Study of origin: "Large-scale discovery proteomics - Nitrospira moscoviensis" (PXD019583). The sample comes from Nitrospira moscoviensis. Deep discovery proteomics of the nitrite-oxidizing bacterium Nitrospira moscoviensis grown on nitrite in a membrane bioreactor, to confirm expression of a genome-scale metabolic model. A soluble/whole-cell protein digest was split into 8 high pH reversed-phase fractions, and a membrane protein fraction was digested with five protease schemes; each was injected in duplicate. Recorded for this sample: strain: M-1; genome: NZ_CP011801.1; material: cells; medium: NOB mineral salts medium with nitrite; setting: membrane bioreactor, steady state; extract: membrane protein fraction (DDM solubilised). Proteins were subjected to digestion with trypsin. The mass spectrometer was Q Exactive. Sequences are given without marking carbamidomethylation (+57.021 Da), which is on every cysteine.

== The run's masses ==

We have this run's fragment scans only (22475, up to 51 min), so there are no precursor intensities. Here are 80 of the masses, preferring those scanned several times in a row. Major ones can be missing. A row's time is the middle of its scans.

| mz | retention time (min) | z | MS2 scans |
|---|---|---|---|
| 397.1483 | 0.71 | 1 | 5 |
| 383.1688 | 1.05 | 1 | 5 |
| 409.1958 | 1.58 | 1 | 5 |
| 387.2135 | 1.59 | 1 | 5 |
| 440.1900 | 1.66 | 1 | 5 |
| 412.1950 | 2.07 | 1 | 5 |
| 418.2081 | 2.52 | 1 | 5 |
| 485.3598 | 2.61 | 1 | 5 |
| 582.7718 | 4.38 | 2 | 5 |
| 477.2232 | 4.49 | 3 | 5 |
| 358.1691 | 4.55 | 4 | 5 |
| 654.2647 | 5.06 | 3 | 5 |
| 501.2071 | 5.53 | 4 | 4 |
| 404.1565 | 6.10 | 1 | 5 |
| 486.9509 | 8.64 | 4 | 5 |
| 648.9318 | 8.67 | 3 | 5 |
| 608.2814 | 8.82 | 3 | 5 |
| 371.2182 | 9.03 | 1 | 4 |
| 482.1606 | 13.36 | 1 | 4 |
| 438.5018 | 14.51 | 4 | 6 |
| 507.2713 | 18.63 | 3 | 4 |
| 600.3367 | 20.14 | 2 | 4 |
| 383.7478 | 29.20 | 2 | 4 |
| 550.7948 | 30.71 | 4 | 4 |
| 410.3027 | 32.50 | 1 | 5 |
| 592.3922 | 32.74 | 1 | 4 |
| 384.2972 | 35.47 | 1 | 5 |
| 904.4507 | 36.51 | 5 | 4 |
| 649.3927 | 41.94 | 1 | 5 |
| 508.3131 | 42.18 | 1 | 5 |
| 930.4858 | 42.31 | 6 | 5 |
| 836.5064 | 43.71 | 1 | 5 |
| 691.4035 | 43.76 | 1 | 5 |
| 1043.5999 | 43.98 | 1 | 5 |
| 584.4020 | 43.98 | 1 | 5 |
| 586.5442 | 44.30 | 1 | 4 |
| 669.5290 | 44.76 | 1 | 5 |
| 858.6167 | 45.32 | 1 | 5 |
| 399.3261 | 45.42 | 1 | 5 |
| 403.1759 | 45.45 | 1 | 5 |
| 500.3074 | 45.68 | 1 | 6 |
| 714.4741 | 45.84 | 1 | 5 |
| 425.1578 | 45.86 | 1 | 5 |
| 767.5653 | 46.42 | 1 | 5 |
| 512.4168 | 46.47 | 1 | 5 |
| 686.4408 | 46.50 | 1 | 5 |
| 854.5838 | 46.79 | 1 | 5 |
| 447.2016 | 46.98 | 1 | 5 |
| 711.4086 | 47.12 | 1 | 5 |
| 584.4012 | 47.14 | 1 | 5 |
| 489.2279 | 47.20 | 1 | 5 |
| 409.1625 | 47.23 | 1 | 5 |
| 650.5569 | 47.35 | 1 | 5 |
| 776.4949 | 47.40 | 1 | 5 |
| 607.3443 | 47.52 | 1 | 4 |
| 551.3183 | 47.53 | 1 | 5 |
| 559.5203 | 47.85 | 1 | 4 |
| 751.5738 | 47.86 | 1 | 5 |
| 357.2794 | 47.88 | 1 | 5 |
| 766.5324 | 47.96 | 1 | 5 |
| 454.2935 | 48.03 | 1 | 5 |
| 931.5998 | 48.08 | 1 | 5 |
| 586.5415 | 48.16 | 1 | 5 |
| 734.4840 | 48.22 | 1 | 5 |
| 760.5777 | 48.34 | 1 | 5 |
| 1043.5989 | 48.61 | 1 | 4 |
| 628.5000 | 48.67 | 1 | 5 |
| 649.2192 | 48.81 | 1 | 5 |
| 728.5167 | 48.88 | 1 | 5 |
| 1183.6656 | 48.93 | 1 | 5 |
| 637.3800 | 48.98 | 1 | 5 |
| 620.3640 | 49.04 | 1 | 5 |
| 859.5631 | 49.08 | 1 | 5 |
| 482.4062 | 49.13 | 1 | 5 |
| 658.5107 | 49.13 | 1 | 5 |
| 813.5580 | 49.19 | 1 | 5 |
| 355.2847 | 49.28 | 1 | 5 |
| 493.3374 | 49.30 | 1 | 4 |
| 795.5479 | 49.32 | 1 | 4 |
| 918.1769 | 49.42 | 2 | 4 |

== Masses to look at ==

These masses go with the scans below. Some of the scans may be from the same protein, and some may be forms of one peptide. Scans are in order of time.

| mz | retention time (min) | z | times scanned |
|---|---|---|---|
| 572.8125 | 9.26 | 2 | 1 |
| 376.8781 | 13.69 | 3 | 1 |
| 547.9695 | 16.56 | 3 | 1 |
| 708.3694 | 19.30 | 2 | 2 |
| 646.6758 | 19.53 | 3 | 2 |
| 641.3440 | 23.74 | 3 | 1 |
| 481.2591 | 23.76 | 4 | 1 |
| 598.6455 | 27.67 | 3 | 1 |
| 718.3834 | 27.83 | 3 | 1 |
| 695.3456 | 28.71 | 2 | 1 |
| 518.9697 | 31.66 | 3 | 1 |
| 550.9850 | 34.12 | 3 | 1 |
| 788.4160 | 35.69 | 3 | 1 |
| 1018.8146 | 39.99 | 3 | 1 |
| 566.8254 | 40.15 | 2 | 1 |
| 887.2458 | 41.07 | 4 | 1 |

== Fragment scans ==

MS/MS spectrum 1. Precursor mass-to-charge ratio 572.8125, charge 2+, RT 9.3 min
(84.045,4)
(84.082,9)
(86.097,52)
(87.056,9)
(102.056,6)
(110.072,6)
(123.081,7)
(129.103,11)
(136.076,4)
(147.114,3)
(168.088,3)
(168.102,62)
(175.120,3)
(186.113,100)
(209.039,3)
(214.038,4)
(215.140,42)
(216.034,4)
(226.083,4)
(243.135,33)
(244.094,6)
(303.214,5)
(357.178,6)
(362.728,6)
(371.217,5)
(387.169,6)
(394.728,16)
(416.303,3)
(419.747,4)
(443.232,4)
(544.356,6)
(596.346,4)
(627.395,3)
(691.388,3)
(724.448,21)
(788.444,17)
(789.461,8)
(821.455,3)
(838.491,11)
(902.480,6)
Likeliest peptide: LENPM(ox)QIRK [very high, 99%]
Peak labels: [(84.045, "immonium E-18"), (84.082, "immonium K-17"), (86.097, "immonium L/I"), (87.056, "immonium N"), (102.056, "immonium E"), (129.103, "y1-18"), (147.114, "y1"), (215.140, "a2"), (243.135, "b2"), (303.214, "y2"), (357.178, "b3"), (362.728, "y6-64^2"), (394.728, "y6^2"), (416.303, "y3"), (443.232, "y7-17^2"), (544.356, "y4"), (627.395, "y5-64"), (691.388, "y5"), (724.448, "y6-64"), (788.444, "y6"), (838.491, "y7-64"), (902.480, "y7")]

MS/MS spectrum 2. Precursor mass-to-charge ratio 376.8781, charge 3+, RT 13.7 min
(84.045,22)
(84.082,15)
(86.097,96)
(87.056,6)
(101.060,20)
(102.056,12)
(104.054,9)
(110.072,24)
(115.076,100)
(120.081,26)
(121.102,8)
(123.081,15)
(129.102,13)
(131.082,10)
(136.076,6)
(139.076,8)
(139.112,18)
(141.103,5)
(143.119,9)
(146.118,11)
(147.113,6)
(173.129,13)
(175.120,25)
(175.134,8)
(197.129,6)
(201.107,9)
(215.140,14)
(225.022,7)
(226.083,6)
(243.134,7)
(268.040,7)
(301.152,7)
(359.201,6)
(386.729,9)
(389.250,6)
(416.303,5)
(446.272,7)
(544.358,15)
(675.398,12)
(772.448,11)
Compared with scan 1, this peptide measures about 16.00 Da lighter. Recurring here: scan 1's b2, y1, y3 and y4. Moved by the same mass, divided by the ion's charge: that scan's y5 to 675.398, y6 to 772.448, y6^2 to 386.729.
Likeliest peptide: LENPMQIRK [very high, 99%]
Peak labels: [(84.045, "immonium E-18"), (84.082, "immonium K-17"), (86.097, "immonium L/I"), (87.056, "immonium N"), (102.056, "immonium E"), (104.054, "immonium M"), (129.102, "y1-18"), (147.113, "y1"), (215.140, "a2"), (243.134, "b2"), (386.729, "y6^2"), (416.303, "y3"), (544.358, "y4"), (675.398, "y5"), (772.448, "y6")]

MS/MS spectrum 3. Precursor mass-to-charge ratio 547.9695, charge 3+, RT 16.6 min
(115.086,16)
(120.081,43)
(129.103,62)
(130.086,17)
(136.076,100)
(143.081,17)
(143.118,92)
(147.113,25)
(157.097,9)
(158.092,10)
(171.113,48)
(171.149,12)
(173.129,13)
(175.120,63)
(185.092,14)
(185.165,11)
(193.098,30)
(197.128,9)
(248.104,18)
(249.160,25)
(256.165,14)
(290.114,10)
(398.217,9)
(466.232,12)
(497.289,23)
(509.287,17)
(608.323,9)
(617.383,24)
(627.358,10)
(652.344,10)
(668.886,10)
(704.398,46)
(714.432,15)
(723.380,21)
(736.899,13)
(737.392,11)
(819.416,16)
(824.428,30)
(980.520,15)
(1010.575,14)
Likeliest peptide: AVAM(ox)SRPAGAPPVFVR [high, 90%]
Peak labels: [(120.081, "immonium F"), (143.118, "a2"), (158.092, "y1-17"), (171.113, "b2"), (175.120, "y1"), (497.289, "y10-17^2"), (617.383, "y5"), (627.358, "y12^2"), (714.432, "y6"), (1010.575, "y10")]

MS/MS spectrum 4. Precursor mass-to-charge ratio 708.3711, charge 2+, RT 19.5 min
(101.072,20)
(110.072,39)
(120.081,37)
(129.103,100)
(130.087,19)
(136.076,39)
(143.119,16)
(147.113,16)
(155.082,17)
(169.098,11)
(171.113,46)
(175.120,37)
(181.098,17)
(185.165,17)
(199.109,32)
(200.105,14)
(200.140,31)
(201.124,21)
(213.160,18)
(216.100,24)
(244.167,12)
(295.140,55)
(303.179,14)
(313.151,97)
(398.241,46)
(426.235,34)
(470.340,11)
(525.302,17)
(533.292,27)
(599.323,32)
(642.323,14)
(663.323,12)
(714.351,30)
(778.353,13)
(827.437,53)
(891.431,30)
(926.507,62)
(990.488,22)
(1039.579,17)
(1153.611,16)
Likeliest peptide: PTNIVIDNNLM(ox)R [very high, 99%]
Peak labels: [(171.113, "a2"), (175.120, "y1"), (181.098, "b2-18"), (199.109, "b2"), (295.140, "b3-18"), (313.151, "b3"), (398.241, "a4"), (426.235, "b4"), (525.302, "b5"), (599.323, "y5-64"), (663.323, "y5"), (714.351, "y6-64"), (778.353, "y6"), (827.437, "y7-64"), (891.431, "y7"), (926.507, "y8-64"), (990.488, "y8")]

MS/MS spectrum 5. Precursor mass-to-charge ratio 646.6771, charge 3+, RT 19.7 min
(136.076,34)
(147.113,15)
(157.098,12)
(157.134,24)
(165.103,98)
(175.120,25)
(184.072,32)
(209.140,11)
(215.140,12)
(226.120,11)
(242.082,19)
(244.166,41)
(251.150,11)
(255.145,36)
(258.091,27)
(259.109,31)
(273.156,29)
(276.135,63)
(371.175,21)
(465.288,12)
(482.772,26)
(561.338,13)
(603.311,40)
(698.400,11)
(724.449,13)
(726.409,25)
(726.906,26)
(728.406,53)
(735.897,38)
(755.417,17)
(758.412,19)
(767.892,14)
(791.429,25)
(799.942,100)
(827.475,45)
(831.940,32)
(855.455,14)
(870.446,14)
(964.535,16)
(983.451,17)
Likeliest peptide: FQFGTGRLENPM(ox)QIRK [low, 60%]; else another sequence or form [low, 40%]
Peak labels: [(147.113, "y1"), (259.109, "b2-17"), (276.135, "b2"), (724.449, "y6-64"), (726.409, "y13-64^2"), (726.906, "y13-64^2 13C"), (758.412, "y13^2"), (799.942, "y14-64^2"), (831.940, "y14^2")]

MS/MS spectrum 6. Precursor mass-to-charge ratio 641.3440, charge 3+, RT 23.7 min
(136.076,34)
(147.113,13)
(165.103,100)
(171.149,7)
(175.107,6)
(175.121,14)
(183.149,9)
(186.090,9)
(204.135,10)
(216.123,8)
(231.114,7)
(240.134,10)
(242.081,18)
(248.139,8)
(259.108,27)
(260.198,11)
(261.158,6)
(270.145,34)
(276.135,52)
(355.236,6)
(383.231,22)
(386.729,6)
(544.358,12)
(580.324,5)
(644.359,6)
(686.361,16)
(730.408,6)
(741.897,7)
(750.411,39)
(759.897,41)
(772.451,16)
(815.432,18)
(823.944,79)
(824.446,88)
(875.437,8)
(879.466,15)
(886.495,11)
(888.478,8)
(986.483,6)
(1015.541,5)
Relative to scan 2, the neutral mass is about 793.40 Da heavier. The peaks in common include scan 2's y1, y4, y6 and y6^2.
Likeliest peptide: FQFGTGRLENPMQIRK [high, 90%]
Peak labels: [(147.113, "y1"), (248.139, "a2"), (259.108, "b2-17"), (276.135, "b2"), (386.729, "y6^2"), (544.358, "y4"), (741.897, "y13-17^2"), (750.411, "y13^2"), (772.451, "y6"), (815.432, "y14-17^2"), (823.944, "y14^2"), (824.446, "y14^2 13C"), (886.495, "y7"), (1015.541, "y8")]

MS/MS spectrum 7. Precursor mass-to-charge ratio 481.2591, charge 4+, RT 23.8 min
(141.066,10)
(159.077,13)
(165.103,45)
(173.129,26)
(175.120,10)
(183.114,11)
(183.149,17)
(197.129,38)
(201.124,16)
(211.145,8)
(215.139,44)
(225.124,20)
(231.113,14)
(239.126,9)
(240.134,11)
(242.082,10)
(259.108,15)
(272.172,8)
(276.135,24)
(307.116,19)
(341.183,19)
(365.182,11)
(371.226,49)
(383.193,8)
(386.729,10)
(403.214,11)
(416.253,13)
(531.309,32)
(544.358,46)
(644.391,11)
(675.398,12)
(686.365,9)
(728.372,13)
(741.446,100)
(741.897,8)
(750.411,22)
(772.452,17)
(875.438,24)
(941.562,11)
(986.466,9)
The same neutral mass as scan 6, at another charge and at about the same time. Recurring here: scan 6's b2, y4, y6, y6^2 and y13^2.
Likeliest peptide: FQFGTGRLENPMQIRK [high, 90%]
Peak labels: [(259.108, "b2-17"), (276.135, "b2"), (386.729, "y6^2"), (544.358, "y4"), (675.398, "y5"), (741.897, "y13-17^2"), (750.411, "y13^2"), (772.452, "y6")]

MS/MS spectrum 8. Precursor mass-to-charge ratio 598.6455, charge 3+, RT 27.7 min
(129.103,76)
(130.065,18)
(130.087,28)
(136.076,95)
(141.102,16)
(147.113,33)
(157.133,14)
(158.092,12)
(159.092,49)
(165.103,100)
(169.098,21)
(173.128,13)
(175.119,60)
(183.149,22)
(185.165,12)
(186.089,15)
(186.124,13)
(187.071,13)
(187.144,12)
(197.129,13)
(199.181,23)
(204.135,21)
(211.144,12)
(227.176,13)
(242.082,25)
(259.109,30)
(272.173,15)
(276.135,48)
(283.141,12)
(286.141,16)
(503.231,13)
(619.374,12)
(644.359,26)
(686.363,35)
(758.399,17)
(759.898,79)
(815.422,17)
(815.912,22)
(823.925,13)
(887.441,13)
Against scan 7, this peptide measures about 128.09 Da lighter. Shared peaks include scan 7's b2. Shifted by that mass, divided by the ion's charge: that scan's y6 to 644.359 (y5 here), y13^2 to 686.363 (y12^2 here).
Likeliest peptide: FQFGTGRLENPMQIR [very high, 99%]
Peak labels: [(158.092, "y1-17"), (175.119, "y1"), (259.109, "b2-17"), (276.135, "b2"), (644.359, "y5"), (686.363, "y12^2"), (758.399, "y6"), (759.898, "y13^2"), (815.422, "y14-17^2"), (823.925, "y14^2"), (887.441, "y7")]

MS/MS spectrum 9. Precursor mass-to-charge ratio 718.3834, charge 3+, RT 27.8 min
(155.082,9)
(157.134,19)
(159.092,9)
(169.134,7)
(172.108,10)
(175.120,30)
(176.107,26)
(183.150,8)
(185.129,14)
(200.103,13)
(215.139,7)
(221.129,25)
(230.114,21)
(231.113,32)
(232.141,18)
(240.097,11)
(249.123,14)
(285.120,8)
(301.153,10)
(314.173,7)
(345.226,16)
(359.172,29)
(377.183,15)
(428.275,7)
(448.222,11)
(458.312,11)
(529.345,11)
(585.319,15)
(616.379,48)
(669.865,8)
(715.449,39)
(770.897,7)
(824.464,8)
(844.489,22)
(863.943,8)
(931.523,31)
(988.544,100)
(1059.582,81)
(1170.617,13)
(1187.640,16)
Likeliest peptide: ALELSVSDTGIGIPEQDRPR [high, 90%]
Peak labels: [(157.134, "a2"), (175.120, "y1"), (185.129, "b2"), (314.173, "b3"), (428.275, "y3"), (669.865, "y12^2"), (770.897, "y14^2"), (863.943, "y16^2")]

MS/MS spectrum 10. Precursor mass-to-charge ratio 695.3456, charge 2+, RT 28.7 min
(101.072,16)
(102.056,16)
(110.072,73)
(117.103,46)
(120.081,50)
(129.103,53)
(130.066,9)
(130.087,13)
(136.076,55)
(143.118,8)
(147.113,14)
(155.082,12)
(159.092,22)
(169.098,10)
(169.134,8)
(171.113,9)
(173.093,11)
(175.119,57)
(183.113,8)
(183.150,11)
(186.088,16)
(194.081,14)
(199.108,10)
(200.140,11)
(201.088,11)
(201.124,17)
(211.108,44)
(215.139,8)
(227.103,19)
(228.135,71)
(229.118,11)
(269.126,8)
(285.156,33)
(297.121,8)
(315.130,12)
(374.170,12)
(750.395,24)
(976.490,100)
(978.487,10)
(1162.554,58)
Likeliest peptide: VQGEPEFLWER [very high, 99%]
Peak labels: [(101.072, "immonium Q"), (102.056, "immonium E"), (120.081, "immonium F"), (159.092, "immonium W"), (175.119, "y1"), (186.088, "internal-QG"), (199.108, "internal-EP-28"), (200.140, "a2"), (211.108, "b2-17"), (227.103, "internal-EP"), (228.135, "b2"), (285.156, "b3"), (297.121, "internal-QGE-18"), (315.130, "internal-QGE"), (374.170, "internal-PEF"), (750.395, "y5"), (976.490, "y7"), (1162.554, "y9")]

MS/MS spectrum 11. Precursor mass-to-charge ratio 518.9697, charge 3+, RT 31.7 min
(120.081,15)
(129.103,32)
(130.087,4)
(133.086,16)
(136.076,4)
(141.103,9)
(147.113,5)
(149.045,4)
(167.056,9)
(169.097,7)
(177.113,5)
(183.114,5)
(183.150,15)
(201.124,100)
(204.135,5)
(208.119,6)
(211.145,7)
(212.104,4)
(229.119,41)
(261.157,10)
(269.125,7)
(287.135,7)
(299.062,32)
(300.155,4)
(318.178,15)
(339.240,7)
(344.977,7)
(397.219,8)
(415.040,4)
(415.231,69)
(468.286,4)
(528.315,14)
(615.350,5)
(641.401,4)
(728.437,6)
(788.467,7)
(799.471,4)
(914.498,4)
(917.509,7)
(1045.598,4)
Likeliest peptide: DLAPLKEFILPGGGK [very high, 99%]
Peak labels: [(120.081, "immonium F"), (129.103, "y1-18"), (130.087, "y1-17"), (141.103, "internal-AP-28"), (147.113, "y1"), (169.097, "internal-AP"), (183.150, "internal-PL-28"), (201.124, "a2"), (204.135, "y2"), (208.119, "y5^2"), (211.145, "internal-PL"), (212.104, "internal-PGG"), (229.119, "b2"), (261.157, "y3"), (269.125, "internal-PGGG"), (300.155, "b3"), (318.178, "y4"), (339.240, "internal-PLK"), (415.231, "y5"), (468.286, "internal-PLKE"), (528.315, "y6"), (615.350, "internal-PLKEF"), (641.401, "y7"), (728.437, "internal-PLKEFI"), (788.467, "y8"), (914.498, "b8"), (917.509, "y9"), (1045.598, "y10")]

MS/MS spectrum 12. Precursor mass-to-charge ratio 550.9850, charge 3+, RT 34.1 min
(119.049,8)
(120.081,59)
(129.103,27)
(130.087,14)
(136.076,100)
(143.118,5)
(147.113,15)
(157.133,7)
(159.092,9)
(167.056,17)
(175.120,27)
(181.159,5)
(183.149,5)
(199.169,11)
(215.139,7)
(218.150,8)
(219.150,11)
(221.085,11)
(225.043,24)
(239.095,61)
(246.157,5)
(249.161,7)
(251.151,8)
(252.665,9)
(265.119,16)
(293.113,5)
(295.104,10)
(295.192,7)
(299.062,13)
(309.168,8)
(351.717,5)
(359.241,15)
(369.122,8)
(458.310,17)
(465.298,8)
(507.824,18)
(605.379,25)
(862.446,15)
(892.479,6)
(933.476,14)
Likeliest peptide: YLNRLSDALFVLAR [very high, 99%]
Peak labels: [(120.081, "immonium F"), (136.076, "immonium Y"), (175.120, "y1"), (246.157, "y2"), (249.161, "a2"), (359.241, "y3"), (458.310, "y4"), (605.379, "y5"), (862.446, "b7"), (933.476, "b8")]

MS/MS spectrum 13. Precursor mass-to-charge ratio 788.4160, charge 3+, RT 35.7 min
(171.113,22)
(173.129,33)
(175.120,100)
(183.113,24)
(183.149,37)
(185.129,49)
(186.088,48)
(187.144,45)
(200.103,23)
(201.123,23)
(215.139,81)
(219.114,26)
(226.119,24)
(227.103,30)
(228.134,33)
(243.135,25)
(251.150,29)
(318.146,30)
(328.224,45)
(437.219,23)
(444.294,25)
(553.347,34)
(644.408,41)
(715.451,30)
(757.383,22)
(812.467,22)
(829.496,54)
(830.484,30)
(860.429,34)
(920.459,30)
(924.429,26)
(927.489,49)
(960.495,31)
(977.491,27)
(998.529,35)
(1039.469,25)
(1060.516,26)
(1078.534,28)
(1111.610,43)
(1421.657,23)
Likeliest peptide: DSLRVDAYGTVDELNASIGIVR [high, 90%]
Peak labels: [(175.120, "y1"), (444.294, "y4"), (644.408, "y6"), (715.451, "y7"), (757.383, "b7"), (812.467, "y8-17"), (829.496, "y8"), (860.429, "b16^2"), (920.459, "b8"), (960.495, "b18^2"), (977.491, "b9"), (1060.516, "b10-18"), (1078.534, "b10"), (1421.657, "b13")]

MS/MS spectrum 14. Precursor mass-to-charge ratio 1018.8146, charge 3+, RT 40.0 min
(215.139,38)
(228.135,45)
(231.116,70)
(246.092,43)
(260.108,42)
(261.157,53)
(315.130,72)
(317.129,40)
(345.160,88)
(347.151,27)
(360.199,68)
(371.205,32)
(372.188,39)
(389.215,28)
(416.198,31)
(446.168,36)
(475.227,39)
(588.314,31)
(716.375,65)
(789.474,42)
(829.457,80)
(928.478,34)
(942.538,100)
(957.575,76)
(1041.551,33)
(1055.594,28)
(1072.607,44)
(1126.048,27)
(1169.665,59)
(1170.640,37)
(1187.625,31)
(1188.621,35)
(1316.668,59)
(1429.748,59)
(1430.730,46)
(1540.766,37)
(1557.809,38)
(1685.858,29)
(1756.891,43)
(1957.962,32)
Likeliest peptide: VMNAEMGAMYAEAQQLEDDLRWIQNK [very high, 99%]
Peak labels: [(231.116, "b2"), (246.092, "internal-MN"), (260.108, "internal-MGA"), (261.157, "y2"), (315.130, "internal-NAE"), (317.129, "internal-MNA"), (345.160, "b3"), (371.205, "y3-18"), (372.188, "y3-17"), (389.215, "y3"), (416.198, "b4"), (446.168, "internal-MNAE"), (957.575, "y7"), (1072.607, "y8"), (1126.048, "y18^2"), (1187.625, "y9"), (1188.621, "y9 13C"), (1316.668, "y10"), (1429.748, "y11"), (1540.766, "y12-17"), (1557.809, "y12"), (1685.858, "y13"), (1756.891, "y14")]

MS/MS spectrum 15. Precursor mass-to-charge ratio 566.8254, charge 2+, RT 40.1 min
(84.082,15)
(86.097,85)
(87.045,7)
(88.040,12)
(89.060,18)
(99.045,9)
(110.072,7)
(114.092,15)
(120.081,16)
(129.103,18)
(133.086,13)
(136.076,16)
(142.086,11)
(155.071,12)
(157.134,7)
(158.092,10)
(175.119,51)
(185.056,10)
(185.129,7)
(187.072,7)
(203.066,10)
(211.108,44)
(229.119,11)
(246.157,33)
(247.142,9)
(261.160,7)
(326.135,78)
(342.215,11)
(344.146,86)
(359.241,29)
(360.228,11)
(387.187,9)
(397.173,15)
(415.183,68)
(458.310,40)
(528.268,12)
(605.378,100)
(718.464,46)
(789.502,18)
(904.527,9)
Compared with scan 12, this peptide measures about 518.30 Da lighter. Recurring here: that scan's y1, y2, y3, y4 and y5. Shifted by that mass: scan 12's b7 to 344.146 (b3 here), b8 to 415.183 (b4 here).
Likeliest peptide: (fo)-LSDALFVLAR [high, 90%]
Peak labels: [(86.097, "immonium L/I"), (88.040, "immonium D"), (114.092, "a1"), (120.081, "immonium F"), (142.086, "b1"), (157.134, "internal-AL-28"), (158.092, "y1-17"), (175.119, "y1"), (185.056, "internal-SD-18"), (185.129, "internal-AL"), (187.072, "internal-DA"), (203.066, "internal-SD"), (211.108, "b2-18"), (229.119, "b2"), (246.157, "y2"), (261.160, "internal-LF"), (326.135, "b3-18"), (342.215, "y3-17"), (344.146, "b3"), (359.241, "y3"), (360.228, "internal-LFV"), (387.187, "a4"), (397.173, "b4-18"), (415.183, "b4"), (458.310, "y4"), (528.268, "b5"), (605.378, "y5"), (718.464, "y6"), (789.502, "y7"), (904.527, "y8")]

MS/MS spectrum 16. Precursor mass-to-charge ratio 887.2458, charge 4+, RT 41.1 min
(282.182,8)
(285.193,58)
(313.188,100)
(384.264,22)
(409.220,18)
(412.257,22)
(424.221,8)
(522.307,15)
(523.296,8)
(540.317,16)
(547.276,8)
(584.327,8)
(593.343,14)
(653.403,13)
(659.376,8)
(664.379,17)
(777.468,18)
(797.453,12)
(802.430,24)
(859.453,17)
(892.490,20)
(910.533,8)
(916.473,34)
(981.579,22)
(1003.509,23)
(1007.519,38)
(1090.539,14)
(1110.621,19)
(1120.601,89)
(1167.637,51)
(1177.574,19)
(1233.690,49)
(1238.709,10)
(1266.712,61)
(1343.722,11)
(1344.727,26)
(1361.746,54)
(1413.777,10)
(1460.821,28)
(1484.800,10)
Likeliest peptide: not identified

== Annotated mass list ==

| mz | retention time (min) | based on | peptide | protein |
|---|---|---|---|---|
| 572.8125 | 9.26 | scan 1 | LENPM(ox)QIRK | rpmC |
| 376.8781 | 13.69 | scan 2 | LENPMQIRK | rpmC |
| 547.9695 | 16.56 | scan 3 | AVAM(ox)SRPAGAPPVFVR | histidine kinase (A0A0K2G890) |
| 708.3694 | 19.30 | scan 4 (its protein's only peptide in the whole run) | PTNIVIDNNLM(ox)R | Antitoxin VapB11 (A0A0K2GHL0) (rests on one peptide) |
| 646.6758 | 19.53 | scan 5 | FQFGTGRLENPM(ox)QIRK (uncertain) | rpmC, if the peptide is right |
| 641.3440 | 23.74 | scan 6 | FQFGTGRLENPMQIRK | rpmC |
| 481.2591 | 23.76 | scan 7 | FQFGTGRLENPMQIRK | rpmC |
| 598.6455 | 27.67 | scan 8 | FQFGTGRLENPMQIR | rpmC |
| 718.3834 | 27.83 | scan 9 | ALELSVSDTGIGIPEQDRPR | histidine kinase (A0A0K2G890) |
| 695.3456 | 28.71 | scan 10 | VQGEPEFLWER | yvqK |
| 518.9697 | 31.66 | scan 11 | DLAPLKEFILPGGGK | yvqK |
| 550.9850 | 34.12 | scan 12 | YLNRLSDALFVLAR | yvqK |
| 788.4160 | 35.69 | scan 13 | DSLRVDAYGTVDELNASIGIVR | yvqK |
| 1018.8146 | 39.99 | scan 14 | VMNAEMGAMYAEAQQLEDDLRWIQNK | yvqK |
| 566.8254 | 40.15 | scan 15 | (fo)-LSDALFVLAR | yvqK |
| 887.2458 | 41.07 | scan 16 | unlabelled | - |

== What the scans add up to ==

- Scans 1, 2, 6, 7 and 8: 3 peptides of Large ribosomal subunit protein uL29 (rpmC, A0A0K2GAK8). These scans cover residues 32-47 of its 72 residues. Scan 5 may belong here too.
- Scans 3 and 9: 2 peptides of histidine kinase (NITMOv2_0714, A0A0K2G890). These scans cover residues 143-158 and 528-547 of its 618 residues.
- Scans 10, 11, 12, 13, 14 and 15: 6 peptides of Corrinoid adenosyltransferase (yvqK, A0A0K2GBC6). These scans cover residues 27-74, 114-128, 163-176 and 181-191 of its 198 residues.